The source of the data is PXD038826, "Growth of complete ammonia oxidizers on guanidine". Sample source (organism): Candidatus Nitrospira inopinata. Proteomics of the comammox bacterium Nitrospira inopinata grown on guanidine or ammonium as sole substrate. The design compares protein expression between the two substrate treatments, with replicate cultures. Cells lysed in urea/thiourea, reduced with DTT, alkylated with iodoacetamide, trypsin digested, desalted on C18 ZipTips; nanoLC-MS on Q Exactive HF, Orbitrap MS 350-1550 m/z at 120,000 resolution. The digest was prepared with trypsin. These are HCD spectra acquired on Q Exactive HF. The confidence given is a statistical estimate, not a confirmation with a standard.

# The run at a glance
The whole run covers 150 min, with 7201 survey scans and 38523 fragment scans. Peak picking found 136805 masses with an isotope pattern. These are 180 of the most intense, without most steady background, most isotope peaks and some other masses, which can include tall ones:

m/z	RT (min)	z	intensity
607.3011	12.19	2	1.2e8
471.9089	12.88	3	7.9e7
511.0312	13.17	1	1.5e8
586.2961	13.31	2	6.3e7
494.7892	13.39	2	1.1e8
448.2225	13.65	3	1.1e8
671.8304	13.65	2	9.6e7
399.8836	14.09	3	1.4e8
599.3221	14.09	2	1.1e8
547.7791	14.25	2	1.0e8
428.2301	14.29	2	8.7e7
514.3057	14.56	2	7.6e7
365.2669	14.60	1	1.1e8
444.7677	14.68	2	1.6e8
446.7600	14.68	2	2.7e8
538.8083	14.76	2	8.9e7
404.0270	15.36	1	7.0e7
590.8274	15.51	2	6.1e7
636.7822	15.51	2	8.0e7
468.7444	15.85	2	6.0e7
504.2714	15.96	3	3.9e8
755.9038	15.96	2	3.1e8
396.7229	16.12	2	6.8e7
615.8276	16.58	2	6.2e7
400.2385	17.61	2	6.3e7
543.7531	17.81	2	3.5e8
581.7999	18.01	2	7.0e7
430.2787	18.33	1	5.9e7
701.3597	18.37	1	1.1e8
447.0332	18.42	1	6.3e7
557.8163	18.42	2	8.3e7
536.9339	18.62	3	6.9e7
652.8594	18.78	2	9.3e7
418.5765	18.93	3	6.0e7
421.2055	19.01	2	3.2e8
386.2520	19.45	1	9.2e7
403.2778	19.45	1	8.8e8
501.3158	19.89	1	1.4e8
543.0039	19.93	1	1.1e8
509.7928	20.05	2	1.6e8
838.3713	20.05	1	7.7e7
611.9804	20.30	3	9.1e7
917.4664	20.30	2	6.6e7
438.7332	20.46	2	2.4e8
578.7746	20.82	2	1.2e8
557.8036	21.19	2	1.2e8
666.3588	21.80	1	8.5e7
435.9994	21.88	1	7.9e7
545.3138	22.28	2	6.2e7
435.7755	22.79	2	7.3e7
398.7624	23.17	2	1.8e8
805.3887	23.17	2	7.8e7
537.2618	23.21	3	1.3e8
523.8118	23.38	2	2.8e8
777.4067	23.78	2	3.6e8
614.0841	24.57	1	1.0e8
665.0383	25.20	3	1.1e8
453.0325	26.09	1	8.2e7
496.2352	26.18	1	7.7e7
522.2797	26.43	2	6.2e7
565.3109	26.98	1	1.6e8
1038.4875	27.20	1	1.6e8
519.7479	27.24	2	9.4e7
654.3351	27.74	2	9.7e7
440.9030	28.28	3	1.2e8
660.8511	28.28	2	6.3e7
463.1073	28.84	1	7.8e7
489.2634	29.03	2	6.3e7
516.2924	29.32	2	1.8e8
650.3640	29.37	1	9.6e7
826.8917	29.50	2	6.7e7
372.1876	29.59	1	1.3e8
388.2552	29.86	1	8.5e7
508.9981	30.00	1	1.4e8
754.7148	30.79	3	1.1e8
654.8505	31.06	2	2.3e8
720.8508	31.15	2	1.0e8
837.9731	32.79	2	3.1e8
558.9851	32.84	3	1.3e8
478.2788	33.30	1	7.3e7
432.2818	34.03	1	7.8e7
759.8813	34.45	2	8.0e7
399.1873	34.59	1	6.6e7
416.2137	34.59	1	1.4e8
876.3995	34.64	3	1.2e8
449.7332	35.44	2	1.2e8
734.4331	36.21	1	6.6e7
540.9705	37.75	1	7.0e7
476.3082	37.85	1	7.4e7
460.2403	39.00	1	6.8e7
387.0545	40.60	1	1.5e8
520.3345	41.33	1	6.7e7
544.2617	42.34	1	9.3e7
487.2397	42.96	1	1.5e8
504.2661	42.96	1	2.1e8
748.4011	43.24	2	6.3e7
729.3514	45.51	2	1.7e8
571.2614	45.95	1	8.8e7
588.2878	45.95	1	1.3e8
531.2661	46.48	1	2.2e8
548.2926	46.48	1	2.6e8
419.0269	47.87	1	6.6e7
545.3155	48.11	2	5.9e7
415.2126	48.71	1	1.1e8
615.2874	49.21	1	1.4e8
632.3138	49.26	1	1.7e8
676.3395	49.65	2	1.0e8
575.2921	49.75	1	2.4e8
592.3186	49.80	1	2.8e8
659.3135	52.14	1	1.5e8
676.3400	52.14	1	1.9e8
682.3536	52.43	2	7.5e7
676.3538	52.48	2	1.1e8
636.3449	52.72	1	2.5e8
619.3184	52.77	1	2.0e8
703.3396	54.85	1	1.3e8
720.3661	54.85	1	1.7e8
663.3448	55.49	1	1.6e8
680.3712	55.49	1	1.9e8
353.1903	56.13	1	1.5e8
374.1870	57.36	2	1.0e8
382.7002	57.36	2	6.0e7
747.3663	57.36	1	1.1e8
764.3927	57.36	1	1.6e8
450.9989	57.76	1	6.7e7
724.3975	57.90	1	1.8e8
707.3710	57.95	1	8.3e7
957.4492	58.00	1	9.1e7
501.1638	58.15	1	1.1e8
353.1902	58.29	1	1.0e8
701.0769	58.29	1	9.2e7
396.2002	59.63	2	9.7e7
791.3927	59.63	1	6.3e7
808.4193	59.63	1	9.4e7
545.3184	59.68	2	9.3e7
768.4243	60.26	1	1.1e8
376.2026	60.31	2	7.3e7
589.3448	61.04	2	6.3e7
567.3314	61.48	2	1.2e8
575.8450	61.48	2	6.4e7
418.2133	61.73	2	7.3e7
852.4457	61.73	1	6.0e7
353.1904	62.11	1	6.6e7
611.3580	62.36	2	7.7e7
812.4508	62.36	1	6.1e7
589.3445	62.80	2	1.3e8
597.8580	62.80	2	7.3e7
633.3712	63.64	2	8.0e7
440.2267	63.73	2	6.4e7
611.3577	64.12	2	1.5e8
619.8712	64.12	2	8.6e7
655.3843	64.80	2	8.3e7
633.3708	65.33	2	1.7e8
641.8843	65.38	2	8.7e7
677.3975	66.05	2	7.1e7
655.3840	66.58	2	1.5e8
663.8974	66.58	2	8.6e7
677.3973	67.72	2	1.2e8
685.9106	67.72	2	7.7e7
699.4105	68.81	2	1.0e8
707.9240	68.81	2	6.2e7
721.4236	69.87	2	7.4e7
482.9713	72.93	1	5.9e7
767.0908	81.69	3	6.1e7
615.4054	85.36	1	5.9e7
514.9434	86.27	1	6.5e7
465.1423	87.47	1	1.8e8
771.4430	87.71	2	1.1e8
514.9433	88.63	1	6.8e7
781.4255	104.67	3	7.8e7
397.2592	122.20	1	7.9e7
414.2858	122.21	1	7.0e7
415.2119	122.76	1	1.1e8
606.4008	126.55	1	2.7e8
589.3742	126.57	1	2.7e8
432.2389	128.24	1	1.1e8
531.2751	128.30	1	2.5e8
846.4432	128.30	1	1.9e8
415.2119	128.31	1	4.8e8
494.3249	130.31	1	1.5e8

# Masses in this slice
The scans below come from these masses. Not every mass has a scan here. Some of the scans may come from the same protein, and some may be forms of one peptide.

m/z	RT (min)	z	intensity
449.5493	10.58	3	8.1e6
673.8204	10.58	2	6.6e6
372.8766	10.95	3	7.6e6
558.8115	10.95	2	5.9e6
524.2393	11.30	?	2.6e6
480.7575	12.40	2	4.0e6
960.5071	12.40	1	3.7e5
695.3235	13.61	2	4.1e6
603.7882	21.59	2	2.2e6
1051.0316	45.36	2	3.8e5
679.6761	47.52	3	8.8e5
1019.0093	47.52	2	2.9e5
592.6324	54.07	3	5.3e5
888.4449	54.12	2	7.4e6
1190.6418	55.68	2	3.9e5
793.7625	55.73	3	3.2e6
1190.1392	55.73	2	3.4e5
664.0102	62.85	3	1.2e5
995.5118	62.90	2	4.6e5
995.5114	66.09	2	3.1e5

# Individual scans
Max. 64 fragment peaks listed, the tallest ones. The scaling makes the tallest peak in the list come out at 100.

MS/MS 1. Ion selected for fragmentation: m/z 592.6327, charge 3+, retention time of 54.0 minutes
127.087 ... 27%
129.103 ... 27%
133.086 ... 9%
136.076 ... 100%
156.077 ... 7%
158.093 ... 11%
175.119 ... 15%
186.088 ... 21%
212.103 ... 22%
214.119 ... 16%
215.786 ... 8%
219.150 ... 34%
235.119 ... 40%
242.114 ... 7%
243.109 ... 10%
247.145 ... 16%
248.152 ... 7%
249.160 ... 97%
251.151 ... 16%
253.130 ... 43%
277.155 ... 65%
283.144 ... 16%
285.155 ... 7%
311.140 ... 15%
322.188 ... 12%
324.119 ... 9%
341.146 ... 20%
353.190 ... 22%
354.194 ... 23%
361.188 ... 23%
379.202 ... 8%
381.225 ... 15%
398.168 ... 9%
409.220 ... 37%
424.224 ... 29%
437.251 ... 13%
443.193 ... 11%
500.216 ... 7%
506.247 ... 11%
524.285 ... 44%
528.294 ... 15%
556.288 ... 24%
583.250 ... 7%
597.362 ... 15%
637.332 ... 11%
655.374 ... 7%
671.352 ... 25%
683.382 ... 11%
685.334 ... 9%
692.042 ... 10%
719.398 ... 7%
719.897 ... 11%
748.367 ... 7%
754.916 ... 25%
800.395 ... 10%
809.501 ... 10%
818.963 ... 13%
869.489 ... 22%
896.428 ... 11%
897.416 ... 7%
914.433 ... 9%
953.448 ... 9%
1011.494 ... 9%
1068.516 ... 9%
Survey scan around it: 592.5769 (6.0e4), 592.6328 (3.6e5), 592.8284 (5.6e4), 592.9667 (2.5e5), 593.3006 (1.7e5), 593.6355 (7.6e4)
Possible sequences:
#1 IYFVNAGPNEFSALHP	very high
Fragment matches:
mz,ion
253.13,y2
437.25,y4
524.29,y5
671.35,y6
800.40,y7
914.43,y8
1011.49,y9
506.25,y9(2+)
1068.52,y10
277.16,b2
424.22,b3
637.33,b5
235.12,y2-18
896.43,y8-18
897.42,y8-17
748.37,b7-17
249.16,a2
158.09,internal NA-28
186.09,internal NA
212.10,internal PN
214.12,internal VN
219.15,internal FV-28
243.11,internal NAG
247.15,internal FV
251.15,internal LH
283.14,internal YF-28
285.16,internal VNA
311.14,internal YF
322.19,internal ALH
341.15,internal PNE
361.19,internal FVN
398.17,internal GPNE
409.22,internal SALH
136.08,imm Y

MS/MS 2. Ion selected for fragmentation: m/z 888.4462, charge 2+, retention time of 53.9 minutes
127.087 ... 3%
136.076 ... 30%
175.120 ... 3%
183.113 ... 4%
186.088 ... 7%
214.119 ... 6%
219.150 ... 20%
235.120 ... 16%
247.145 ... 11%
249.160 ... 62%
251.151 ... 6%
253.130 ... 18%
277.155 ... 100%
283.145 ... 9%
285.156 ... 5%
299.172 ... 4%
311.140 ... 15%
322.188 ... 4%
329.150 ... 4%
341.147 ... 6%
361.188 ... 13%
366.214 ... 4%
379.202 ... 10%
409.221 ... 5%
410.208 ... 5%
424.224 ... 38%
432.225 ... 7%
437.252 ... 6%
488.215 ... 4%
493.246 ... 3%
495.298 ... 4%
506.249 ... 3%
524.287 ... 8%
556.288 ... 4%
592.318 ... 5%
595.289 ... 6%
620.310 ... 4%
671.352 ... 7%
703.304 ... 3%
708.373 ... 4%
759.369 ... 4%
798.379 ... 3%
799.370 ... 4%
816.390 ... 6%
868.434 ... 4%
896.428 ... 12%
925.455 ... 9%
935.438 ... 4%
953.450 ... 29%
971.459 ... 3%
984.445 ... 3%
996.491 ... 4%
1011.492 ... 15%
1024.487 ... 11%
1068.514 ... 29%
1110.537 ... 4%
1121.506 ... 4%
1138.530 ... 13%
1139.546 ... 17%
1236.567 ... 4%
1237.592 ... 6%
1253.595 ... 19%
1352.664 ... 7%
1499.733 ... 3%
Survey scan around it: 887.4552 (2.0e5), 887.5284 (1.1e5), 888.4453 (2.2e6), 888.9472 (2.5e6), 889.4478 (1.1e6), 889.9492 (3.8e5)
The same neutral mass as scan 1, in a different charge state and at about the same time. The peaks in common include scan 1's b3, y2, y4, y5, y6, y9, y9(2+) and y10.
Possible sequences:
#1 IYFVNAGPNEFSALHP	very high
Fragment matches:
mz,ion
253.13,y2
366.21,y3
437.25,y4
524.29,y5
671.35,y6
1011.49,y9
506.25,y9(2+)
1068.51,y10
1139.55,y11
1253.60,y12
1352.66,y13
1499.73,y14
277.16,b2
424.22,b3
708.37,b6
235.12,y2-18
896.43,y8-18
1236.57,y12-17
620.31,b5-17
249.16,a2
186.09,internal NA
214.12,internal VN
219.15,internal FV-28
247.15,internal FV
251.15,internal LH
283.15,internal YF-28
285.16,internal VNA
311.14,internal YF
322.19,internal ALH
341.15,internal PNE
361.19,internal FVN
409.22,internal SALH
410.21,internal YFV
432.23,internal FVNA
488.22,internal PNEF
136.08,imm Y

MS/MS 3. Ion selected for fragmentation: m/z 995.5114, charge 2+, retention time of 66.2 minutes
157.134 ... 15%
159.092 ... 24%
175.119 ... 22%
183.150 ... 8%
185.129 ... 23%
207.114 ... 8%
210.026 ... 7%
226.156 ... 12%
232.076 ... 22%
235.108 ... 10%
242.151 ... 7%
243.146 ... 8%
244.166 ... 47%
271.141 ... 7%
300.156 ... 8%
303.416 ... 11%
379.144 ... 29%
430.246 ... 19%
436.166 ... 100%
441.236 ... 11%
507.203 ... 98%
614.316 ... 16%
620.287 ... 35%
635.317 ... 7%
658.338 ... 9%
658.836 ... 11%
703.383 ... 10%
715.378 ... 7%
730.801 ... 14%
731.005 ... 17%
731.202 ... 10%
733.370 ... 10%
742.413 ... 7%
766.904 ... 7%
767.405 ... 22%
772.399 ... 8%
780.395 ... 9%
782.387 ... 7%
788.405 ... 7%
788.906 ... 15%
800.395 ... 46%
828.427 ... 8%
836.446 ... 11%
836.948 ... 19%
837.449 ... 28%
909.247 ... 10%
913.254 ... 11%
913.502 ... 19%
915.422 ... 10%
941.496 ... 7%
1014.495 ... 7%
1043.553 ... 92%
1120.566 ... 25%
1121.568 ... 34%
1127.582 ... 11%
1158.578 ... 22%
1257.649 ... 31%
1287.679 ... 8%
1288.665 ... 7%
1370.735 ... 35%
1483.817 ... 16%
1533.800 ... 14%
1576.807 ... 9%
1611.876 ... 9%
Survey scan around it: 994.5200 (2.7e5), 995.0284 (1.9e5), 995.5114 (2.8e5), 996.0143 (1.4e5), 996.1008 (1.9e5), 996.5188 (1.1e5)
Possible sequences:
#1 (carb)-GMFGAIIVDPKDSSVWPK	high
Fragment matches:
mz,ion
244.17,y2
430.25,y3
703.38,y6
1043.55,y9
1158.58,y10
1257.65,y11
1370.74,y12
1483.82,y13
742.41,y13(2+)
1611.88,y15
232.08,b2
379.14,b3
436.17,b4
507.20,b5
620.29,b6
733.37,b7
226.16,y2-18
800.40,y7-18
635.32,b12-18(2+)
157.13,internal AI-28
185.13,internal AI
242.15,internal GAI
614.32,internal PKDSSV
159.09,imm W

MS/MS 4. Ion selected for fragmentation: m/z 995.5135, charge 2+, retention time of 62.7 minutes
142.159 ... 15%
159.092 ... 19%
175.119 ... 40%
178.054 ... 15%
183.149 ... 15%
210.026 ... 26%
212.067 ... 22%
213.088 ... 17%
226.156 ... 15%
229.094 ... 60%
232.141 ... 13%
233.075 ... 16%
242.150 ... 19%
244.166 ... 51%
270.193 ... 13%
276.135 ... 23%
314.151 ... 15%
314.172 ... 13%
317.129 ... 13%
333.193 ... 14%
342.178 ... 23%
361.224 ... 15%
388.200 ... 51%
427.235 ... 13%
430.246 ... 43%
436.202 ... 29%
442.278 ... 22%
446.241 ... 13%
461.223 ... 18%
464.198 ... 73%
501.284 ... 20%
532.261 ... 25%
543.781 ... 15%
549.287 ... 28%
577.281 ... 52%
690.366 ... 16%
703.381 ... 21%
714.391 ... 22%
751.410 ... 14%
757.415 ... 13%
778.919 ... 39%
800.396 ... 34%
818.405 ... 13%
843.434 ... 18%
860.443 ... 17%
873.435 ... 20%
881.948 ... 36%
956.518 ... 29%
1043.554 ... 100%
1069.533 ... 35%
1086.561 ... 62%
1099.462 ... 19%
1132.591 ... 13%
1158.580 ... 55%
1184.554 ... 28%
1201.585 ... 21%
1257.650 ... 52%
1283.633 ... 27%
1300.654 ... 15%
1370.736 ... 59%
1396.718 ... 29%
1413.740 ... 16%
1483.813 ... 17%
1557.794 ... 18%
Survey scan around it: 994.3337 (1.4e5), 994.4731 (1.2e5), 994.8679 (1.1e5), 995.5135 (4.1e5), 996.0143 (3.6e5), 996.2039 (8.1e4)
The same precursor as scan 3, but 3 min earlier. A modification may sit on another residue here, which would move the fragments between the two sites. Shared peaks include that scan's y2, y3 and y6.
Possible sequences:
#1 GMFGAIIVDPK(carb)DSSVWPK	high
Fragment matches:
mz,ion
244.17,y2
430.25,y3
703.38,y6
818.41,y7
1086.56,y9
543.78,y9(2+)
1201.59,y10
1300.65,y11
1413.74,y12
464.20,b5
577.28,b6
690.37,b7
226.16,y2-18
800.40,y7-18
1069.53,y9-17
1184.55,y10-17
1283.63,y11-17
1396.72,y12-17
436.20,a5
549.29,a6
242.15,internal GAI
276.14,internal FGA
159.09,imm W

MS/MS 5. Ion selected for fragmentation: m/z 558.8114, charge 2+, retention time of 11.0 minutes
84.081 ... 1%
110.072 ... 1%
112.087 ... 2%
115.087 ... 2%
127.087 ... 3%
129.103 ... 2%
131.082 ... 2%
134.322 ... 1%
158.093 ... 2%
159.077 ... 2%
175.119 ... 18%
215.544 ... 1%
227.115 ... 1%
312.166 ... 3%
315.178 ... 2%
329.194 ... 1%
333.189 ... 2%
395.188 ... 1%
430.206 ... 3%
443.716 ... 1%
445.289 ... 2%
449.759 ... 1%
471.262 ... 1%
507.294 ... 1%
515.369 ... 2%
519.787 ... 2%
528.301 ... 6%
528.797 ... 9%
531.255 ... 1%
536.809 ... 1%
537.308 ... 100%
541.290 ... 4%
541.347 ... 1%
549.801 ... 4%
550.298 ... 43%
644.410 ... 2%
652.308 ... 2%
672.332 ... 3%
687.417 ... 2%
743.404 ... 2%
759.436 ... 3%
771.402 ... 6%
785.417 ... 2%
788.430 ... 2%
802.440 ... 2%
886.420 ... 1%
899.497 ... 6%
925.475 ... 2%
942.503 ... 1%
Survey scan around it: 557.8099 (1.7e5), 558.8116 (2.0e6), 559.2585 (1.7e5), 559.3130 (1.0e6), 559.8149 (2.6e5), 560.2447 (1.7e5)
Possible sequences:
#1 ASRDEIVK(carb)R	high
Fragment matches:
mz,ion
175.12,y1
445.29,y3
687.42,y5
802.44,y6
159.08,b2
315.18,b3
430.21,b4
672.33,b6
771.40,b7
942.50,b8
158.09,y1-17
329.19,y2-17
541.35,y4-17
785.42,y6-17
471.26,y7-17(2+)
925.48,b8-17
131.08,a2
743.40,a7
549.80,precursor-18(2+)
550.30,precursor-17(2+)
112.09,imm R-17

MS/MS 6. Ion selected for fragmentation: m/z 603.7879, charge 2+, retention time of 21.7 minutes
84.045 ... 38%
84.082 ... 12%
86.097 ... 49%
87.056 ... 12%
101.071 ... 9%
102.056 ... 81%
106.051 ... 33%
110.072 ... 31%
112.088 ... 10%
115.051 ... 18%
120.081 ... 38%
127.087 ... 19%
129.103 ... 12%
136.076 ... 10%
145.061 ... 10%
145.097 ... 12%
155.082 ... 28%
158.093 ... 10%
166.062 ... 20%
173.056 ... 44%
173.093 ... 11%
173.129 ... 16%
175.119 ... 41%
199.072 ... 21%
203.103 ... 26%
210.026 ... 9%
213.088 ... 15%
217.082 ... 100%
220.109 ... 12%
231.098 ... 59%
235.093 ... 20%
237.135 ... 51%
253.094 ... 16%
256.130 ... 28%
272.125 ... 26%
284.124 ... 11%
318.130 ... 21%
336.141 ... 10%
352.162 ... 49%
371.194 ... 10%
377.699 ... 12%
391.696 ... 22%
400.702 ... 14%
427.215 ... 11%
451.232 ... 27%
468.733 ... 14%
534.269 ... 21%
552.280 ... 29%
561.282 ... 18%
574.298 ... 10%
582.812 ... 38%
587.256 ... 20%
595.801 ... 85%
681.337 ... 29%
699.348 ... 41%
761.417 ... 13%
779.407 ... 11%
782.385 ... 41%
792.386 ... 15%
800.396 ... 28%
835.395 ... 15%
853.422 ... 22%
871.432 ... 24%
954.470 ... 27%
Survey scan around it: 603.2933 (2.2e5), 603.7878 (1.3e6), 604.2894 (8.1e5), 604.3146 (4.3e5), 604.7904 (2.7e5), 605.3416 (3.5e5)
Possible sequences:
#1 VHDVTFTATES	very high
Fragment matches:
mz,ion
106.05,y1
235.09,y2
336.14,y3
237.14,b2
352.16,b3
451.23,b4
552.28,b5
699.35,b6
800.40,b7
400.70,b7(2+)
871.43,b8
217.08,y2-18
318.13,y3-18
534.27,b5-18
681.34,b6-18
782.39,b7-18
391.70,b7-18(2+)
853.42,b8-18
427.22,b8-18(2+)
954.47,b9-18
145.10,internal TA-28
155.08,internal TA-18
173.09,internal TA
203.10,internal TE-28
213.09,internal TE-18
231.10,internal TE
253.09,internal HD
84.05,imm E-18
102.06,imm E
110.07,imm H
120.08,imm F

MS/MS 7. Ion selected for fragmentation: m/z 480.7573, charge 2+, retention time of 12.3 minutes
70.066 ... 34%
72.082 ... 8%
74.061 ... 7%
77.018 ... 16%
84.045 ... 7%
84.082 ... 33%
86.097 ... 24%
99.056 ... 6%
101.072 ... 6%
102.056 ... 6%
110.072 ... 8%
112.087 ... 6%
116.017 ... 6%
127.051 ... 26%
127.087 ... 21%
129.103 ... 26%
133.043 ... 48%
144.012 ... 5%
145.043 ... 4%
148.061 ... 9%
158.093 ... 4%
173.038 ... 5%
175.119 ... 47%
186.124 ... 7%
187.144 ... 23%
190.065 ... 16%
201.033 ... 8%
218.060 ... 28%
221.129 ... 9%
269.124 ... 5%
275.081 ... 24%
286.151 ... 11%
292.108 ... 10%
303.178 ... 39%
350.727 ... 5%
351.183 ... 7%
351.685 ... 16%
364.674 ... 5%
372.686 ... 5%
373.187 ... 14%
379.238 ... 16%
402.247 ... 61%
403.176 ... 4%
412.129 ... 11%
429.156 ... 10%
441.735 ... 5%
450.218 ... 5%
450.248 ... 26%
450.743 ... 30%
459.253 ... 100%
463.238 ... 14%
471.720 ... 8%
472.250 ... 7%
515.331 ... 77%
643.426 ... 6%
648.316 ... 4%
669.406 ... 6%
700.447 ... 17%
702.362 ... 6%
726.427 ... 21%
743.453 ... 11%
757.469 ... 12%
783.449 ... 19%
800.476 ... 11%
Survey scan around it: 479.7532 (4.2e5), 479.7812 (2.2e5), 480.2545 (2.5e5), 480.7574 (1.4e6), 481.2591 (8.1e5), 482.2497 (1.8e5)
Possible sequences:
#1 C(cam)GGK(carb)LVQR	high
Fragment matches:
mz,ion
175.12,y1
303.18,y2
402.25,y3
515.33,y4
743.45,y6
800.48,y7
218.06,b2
275.08,b3
158.09,y1-17
286.15,y2-17
669.41,y5-17
726.43,y6-17
783.45,y7-17
429.16,b4-17
133.04,a1
190.07,a2
72.08,imm V
84.05,imm Q-17
86.10,imm L/I
101.07,imm Q
112.09,imm R-17

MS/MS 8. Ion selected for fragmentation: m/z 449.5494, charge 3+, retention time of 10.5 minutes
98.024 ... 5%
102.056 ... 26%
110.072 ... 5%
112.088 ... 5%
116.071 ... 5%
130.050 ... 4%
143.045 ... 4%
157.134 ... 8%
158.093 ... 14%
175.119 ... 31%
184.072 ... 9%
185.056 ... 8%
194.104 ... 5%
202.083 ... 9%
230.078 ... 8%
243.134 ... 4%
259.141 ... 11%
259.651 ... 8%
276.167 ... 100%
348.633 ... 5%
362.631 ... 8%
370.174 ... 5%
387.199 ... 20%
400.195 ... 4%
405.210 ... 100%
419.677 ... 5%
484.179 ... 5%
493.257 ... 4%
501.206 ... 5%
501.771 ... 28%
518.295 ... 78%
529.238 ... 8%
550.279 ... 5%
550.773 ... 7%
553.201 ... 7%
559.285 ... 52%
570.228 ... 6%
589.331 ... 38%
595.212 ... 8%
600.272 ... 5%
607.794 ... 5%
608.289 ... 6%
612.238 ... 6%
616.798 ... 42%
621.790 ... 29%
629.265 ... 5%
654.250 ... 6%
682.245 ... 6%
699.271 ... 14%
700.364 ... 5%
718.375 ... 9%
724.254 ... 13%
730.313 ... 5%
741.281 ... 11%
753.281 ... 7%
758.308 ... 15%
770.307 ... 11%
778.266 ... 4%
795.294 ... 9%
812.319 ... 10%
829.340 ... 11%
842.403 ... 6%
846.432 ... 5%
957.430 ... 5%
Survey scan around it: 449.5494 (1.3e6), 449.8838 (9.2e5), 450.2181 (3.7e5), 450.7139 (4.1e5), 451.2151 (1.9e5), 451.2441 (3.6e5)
Possible sequences:
#1 NDDRQEAIETR	very high
Fragment matches:
mz,ion
175.12,y1
276.17,y2
405.21,y3
518.30,y4
259.65,y4(2+)
589.33,y5
718.38,y6
846.43,y7
501.77,y8(2+)
559.29,y9(2+)
616.80,y10(2+)
230.08,b2
501.21,b4
629.27,b5
758.31,b6
829.34,b7
158.09,y1-17
259.14,y2-17
387.20,y3-18
194.10,y3-18(2+)
700.36,y6-18
493.26,y8-17(2+)
550.28,y9-18(2+)
550.77,y9-17(2+)
607.79,y10-18(2+)
608.29,y10-17(2+)
484.18,b4-17
612.24,b5-17
741.28,b6-17
812.32,b7-17
202.08,a2
730.31,a6
243.13,internal IE
400.20,internal DRQ
529.24,internal DRQE
102.06,imm E
112.09,imm R-17

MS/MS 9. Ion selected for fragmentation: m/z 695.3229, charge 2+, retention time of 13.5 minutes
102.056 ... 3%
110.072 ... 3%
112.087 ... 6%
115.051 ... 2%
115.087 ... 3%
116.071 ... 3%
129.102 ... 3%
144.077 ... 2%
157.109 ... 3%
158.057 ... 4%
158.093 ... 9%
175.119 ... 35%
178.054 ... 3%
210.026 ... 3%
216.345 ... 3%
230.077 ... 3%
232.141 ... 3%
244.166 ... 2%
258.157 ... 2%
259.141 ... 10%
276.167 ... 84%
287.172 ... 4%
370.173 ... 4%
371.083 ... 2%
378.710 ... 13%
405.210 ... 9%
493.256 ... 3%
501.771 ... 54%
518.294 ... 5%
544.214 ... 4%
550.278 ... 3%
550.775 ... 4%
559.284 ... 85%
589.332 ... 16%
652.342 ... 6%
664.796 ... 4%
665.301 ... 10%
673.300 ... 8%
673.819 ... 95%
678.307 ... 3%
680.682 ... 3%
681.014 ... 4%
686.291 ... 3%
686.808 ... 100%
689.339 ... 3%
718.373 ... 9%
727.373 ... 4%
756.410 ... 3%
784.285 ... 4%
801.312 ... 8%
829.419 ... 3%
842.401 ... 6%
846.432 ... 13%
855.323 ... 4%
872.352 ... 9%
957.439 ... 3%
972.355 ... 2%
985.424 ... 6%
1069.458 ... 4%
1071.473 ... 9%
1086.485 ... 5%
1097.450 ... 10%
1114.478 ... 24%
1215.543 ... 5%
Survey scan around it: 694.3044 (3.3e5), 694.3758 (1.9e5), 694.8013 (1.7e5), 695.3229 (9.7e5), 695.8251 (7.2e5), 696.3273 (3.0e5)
Compared with scan 8, this peptide measures about 43.00 Da heavier. Shared peaks include scan 8's y2, y3, y4, y5, y6, y7, y8(2+) and y9(2+). Shifted by that mass: scan 8's b4 to 544.21, b6 to 801.31, b7 to 872.35.
Possible sequences:
#1 (carb)-NDDRQEAIETR	high
Fragment matches:
mz,ion
175.12,y1
276.17,y2
405.21,y3
518.29,y4
589.33,y5
718.37,y6
846.43,y7
501.77,y8(2+)
559.28,y9(2+)
158.06,b1
544.21,b4
801.31,b6
872.35,b7
1114.48,b9
157.11,y1-18
158.09,y1-17
258.16,y2-18
259.14,y2-17
493.26,y8-17(2+)
550.28,y9-18(2+)
550.78,y9-17(2+)
371.08,b3-17
784.29,b6-17
855.32,b7-17
1097.45,b9-17
1086.49,a9
686.81,precursor-17(2+)
102.06,imm E
112.09,imm R-17

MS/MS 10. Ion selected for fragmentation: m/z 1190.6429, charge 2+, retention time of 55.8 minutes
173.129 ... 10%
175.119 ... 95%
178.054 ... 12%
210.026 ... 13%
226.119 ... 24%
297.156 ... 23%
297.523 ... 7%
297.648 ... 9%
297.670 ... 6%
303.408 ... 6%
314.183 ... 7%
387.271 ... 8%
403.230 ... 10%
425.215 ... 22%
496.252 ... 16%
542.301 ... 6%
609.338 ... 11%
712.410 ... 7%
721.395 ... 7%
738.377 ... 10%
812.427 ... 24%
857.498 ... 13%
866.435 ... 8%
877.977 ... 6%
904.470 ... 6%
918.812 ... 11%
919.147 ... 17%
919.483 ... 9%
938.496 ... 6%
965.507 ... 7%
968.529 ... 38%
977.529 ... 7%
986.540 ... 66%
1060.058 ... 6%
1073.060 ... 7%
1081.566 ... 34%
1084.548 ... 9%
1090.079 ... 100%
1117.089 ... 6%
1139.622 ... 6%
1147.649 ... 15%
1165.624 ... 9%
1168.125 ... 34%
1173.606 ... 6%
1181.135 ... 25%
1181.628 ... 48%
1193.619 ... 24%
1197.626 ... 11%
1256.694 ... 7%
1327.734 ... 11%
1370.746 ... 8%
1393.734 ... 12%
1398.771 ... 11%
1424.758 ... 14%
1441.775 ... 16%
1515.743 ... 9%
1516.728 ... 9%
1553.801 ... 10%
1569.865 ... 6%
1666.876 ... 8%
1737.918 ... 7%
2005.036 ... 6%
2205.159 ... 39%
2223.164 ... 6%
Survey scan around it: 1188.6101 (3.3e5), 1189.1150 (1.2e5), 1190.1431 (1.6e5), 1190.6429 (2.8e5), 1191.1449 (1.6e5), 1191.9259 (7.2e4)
Possible sequences:
#1 TVPQAQALEQVLDEQGIRLDR picked at isotope +1	very high
Fragment matches:
mz,ion
175.12,y1
403.23,y3
857.50,y7
986.54,y8
1441.78,y12
721.40,y12(2+)
877.98,y15(2+)
977.53,y17(2+)
1090.08,y19(2+)
1139.62,y20(2+)
938.50,b9
1165.62,b11
1393.73,b13
2205.16,b20
542.30,y4-17
712.41,y6-17
968.53,y8-18
1084.55,y9-17
1197.63,y10-17
1424.76,y12-17
1553.80,y13-17
1666.88,y14-17
1737.92,y15-17
1081.57,y19-17(2+)
173.13,a2
1181.14,precursor-18(2+)
1181.63,precursor-17(2+)
226.12,internal PQ
297.16,internal PQA
425.22,internal PQAQ
496.25,internal PQAQA
609.34,internal PQAQAL

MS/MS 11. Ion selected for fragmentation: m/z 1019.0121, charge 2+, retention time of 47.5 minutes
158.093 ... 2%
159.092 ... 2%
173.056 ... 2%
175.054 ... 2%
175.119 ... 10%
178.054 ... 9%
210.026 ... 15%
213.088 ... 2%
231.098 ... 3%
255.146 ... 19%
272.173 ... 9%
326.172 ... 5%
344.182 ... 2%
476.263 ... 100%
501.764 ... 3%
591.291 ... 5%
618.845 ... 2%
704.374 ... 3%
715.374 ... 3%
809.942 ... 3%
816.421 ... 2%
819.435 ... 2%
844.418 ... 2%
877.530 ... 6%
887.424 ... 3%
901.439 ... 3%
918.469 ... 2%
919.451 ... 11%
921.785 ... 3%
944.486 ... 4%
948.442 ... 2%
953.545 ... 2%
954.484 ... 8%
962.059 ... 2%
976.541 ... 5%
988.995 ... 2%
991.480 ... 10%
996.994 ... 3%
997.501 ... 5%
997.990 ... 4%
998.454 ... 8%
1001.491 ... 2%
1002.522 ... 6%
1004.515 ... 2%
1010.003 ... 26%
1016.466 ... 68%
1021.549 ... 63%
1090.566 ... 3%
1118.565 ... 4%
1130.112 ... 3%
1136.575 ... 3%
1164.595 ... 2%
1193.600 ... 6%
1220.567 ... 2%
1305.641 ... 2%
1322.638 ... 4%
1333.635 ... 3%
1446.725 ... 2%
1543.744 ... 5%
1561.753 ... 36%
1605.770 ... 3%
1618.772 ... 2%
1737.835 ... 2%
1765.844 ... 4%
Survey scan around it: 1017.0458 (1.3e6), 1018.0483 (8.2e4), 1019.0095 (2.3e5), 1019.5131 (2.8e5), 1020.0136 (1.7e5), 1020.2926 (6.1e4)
Possible sequences:
#1 ETLAGSREGN(deam)GFILDGFPR	very high
Fragment matches:
mz,ion
175.12,y1
272.17,y2
476.26,y4
591.29,y5
704.37,y6
1021.55,y9
1136.58,y10
1193.60,y11
1322.64,y12
954.48,y18(2+)
231.10,b2
344.18,b3
715.37,b7
844.42,b8
901.44,b9
1016.47,b10
1220.57,b12
1333.64,b13
1446.73,b14
1561.75,b15
1618.77,b16
1765.84,b17
158.09,y1-17
255.15,y2-17
1004.52,y9-17
1118.57,y10-18
1605.77,y15-17
213.09,b2-18
326.17,b3-18
998.45,b10-18
1543.74,b15-18
816.42,a8
1305.64,a13
1010.00,precursor-18(2+)
173.06,internal GN(deam)

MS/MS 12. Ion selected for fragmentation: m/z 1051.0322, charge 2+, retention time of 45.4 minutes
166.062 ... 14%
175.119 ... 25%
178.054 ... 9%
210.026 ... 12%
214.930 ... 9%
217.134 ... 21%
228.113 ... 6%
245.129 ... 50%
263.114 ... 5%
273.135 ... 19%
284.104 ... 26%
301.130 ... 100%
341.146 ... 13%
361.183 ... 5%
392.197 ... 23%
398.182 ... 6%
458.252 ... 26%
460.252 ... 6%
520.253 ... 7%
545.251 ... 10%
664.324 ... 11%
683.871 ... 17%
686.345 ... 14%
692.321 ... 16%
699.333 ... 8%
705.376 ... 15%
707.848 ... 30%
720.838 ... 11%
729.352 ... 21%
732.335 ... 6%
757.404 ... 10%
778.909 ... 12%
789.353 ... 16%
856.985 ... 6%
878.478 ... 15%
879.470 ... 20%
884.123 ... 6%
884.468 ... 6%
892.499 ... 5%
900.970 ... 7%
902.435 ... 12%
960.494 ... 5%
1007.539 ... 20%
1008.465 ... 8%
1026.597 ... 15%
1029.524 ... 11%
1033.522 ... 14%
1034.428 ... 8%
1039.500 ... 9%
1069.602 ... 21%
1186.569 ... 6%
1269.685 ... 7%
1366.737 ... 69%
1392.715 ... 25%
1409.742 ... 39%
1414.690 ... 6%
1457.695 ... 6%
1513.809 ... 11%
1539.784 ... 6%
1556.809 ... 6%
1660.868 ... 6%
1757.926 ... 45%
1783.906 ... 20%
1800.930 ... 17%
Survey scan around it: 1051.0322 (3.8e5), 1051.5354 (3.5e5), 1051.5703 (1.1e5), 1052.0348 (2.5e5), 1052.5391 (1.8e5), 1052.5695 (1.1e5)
Possible sequences: not identified

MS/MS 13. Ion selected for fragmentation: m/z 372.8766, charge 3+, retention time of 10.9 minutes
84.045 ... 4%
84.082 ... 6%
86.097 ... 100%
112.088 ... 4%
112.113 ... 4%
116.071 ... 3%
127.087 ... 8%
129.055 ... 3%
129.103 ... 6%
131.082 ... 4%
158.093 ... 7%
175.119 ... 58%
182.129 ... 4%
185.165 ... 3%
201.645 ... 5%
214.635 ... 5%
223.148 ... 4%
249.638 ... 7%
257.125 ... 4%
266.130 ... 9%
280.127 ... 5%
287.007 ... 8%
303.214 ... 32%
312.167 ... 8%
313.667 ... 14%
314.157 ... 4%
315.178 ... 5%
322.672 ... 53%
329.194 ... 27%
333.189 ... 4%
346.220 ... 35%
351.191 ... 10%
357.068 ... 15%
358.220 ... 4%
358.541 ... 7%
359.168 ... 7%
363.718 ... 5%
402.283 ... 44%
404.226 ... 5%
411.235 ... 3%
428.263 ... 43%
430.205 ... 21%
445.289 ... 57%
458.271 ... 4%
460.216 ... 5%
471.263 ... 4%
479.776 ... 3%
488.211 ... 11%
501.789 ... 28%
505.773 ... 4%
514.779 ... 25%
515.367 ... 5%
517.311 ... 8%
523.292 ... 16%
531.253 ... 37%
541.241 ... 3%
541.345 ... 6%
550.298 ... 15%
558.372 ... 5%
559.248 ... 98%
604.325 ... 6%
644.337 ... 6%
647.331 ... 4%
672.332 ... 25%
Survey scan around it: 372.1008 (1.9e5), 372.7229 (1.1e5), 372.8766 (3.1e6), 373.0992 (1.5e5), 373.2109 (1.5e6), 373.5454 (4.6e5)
Same neutral mass as scan 5, at another charge and at about the same time. The peaks in common include that scan's b3, b4, b6, y1 and y3.
Possible sequences:
#1 ASRDEIVK(carb)R	high
Fragment matches:
mz,ion
175.12,y1
346.22,y2
445.29,y3
223.15,y3(2+)
558.37,y4
479.78,y7(2+)
523.29,y8(2+)
315.18,b3
158.09,b3(2+)
430.21,b4
559.25,b5
280.13,b5(2+)
672.33,b6
329.19,y2-17
428.26,y3-17
214.64,y3-17(2+)
541.35,y4-17
471.26,y7-17(2+)
514.78,y8-17(2+)
541.24,b5-18
131.08,a2
531.25,a5
644.34,a6
359.17,internal SRD
488.21,internal SRDE
84.05,imm E-18
86.10,imm L/I
112.09,imm R-17

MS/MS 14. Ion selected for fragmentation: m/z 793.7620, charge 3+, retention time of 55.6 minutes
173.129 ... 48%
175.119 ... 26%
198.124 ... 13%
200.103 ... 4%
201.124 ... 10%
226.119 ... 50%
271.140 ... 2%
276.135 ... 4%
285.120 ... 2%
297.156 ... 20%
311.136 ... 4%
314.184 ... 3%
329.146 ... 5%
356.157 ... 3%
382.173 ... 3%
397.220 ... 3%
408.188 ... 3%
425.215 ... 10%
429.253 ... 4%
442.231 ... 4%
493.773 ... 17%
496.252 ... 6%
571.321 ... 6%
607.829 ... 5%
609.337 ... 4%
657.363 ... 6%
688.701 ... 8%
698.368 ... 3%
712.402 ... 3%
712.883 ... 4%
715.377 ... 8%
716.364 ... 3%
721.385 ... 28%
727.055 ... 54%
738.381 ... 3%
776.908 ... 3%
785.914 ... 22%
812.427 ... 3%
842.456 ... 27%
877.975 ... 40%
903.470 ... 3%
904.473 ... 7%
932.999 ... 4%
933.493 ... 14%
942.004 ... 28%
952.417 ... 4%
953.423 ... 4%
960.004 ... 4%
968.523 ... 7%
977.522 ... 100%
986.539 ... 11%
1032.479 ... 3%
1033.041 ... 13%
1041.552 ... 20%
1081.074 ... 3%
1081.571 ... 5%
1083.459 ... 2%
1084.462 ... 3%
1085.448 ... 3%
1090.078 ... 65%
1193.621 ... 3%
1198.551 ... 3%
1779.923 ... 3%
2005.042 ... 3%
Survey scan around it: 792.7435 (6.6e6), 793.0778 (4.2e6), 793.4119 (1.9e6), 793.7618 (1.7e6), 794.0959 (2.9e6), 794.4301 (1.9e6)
Possible sequences:
#1 TVPQAQALEQVLDEQGIRLDR	very high
Fragment matches:
mz,ion
175.12,y1
429.25,y7(2+)
986.54,y8
493.77,y8(2+)
607.83,y10(2+)
657.36,y11(2+)
785.91,y13(2+)
842.46,y14(2+)
877.98,y15(2+)
942.00,y16(2+)
977.52,y17(2+)
1041.55,y18(2+)
1090.08,y19(2+)
727.06,y19(3+)
201.12,b2
968.52,y8-18
712.88,y12-17(2+)
776.91,y13-18(2+)
933.00,y16-18(2+)
933.49,y16-17(2+)
1033.04,y18-17(2+)
1081.07,y19-18(2+)
1081.57,y19-17(2+)
173.13,a2
198.12,internal PQ-28
200.10,internal QA
226.12,internal PQ
271.14,internal AQA
297.16,internal PQA
425.22,internal PQAQ
442.23,internal QALE
496.25,internal PQAQA
609.34,internal PQAQAL

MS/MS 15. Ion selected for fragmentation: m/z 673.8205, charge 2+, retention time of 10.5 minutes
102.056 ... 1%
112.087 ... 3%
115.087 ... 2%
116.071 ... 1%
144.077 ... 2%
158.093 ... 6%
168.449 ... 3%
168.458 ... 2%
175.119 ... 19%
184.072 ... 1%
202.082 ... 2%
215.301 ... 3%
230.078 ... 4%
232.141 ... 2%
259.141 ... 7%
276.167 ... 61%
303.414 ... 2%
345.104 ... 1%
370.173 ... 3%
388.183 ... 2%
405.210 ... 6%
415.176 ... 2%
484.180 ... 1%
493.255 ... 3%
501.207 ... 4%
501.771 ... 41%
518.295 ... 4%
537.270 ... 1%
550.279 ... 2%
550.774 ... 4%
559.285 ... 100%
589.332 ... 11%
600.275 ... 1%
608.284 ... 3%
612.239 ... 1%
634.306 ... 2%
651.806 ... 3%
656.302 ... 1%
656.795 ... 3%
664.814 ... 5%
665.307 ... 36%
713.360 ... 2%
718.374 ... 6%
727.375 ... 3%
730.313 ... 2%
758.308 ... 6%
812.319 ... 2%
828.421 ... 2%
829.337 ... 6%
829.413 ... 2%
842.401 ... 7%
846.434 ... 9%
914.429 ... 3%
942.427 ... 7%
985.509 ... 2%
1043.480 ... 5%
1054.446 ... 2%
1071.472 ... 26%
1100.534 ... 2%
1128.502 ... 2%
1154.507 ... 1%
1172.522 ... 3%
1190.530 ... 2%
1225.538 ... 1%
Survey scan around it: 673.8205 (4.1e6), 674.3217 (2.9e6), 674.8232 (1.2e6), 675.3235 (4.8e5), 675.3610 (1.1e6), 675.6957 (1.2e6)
Same neutral mass as scan 8, in a different charge state and at about the same time. The peaks in common include scan 8's y2, y3, y4, y5, y6, y7, y8(2+) and y9(2+).
Possible sequences:
#1 NDDRQEAIETR	very high
Fragment matches:
mz,ion
175.12,y1
276.17,y2
405.21,y3
518.30,y4
589.33,y5
718.37,y6
846.43,y7
501.77,y8(2+)
559.29,y9(2+)
230.08,b2
345.10,b3
501.21,b4
758.31,b6
829.34,b7
415.18,b7(2+)
942.43,b8
1071.47,b9
1172.52,b10
158.09,y1-17
259.14,y2-17
388.18,y3-17
828.42,y7-18
829.41,y7-17
985.51,y8-17
493.26,y8-17(2+)
1100.53,y9-17
550.28,y9-18(2+)
550.77,y9-17(2+)
608.28,y10-17(2+)
484.18,b4-17
612.24,b5-17
812.32,b7-17
1054.45,b9-17
1154.51,b10-18
202.08,a2
730.31,a6
914.43,a8
1043.48,a9
664.81,precursor-18(2+)
665.31,precursor-17(2+)
102.06,imm E
112.09,imm R-17

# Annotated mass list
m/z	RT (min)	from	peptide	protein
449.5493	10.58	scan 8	NDDRQEAIETR	adk
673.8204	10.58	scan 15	NDDRQEAIETR	adk
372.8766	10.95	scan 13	ASRDEIVK(carb)R	adk
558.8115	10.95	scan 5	ASRDEIVK(carb)R	adk
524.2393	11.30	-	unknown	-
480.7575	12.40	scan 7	C(cam)GGK(carb)LVQR	adk
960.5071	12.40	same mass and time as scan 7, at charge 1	C(cam)GGK(carb)LVQR	adk
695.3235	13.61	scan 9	(carb)-NDDRQEAIETR	adk
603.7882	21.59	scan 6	VHDVTFTATES	nirK
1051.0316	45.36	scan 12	unknown	-
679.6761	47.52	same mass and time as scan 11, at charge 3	ETLAGSREGN(deam)GFILDGFPR	adk
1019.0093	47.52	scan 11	ETLAGSREGN(deam)GFILDGFPR	adk
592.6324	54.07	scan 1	IYFVNAGPNEFSALHP	nirK
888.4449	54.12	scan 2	IYFVNAGPNEFSALHP	nirK
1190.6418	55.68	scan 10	TVPQAQALEQVLDEQGIRLDR picked at isotope +1	adk
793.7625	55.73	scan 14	TVPQAQALEQVLDEQGIRLDR	adk
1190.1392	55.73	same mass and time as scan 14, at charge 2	TVPQAQALEQVLDEQGIRLDR	adk
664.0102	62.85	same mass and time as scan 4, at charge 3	GMFGAIIVDPK(carb)DSSVWPK	nirK
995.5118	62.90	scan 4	GMFGAIIVDPK(carb)DSSVWPK	nirK
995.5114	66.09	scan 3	(carb)-GMFGAIIVDPKDSSVWPK	nirK

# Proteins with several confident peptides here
- Scans 1, 2, 3, 4 and 6: 3 peptides of Copper-containing nitrite reductase (nirK, A0A0S4KZR4, Candidatus Nitrospira). These scans cover residues 33-43, 143-160 and 219-234 of its 317 residues.
- Scans 5, 7, 8, 9, 10, 11, 13, 14 and 15: 5 peptides of Adenylate kinase (adk, A0A0S4KQT4, Candidatus Nitrospira). These scans cover residues 70-109, 115-123 and 153-171 of its 218 residues.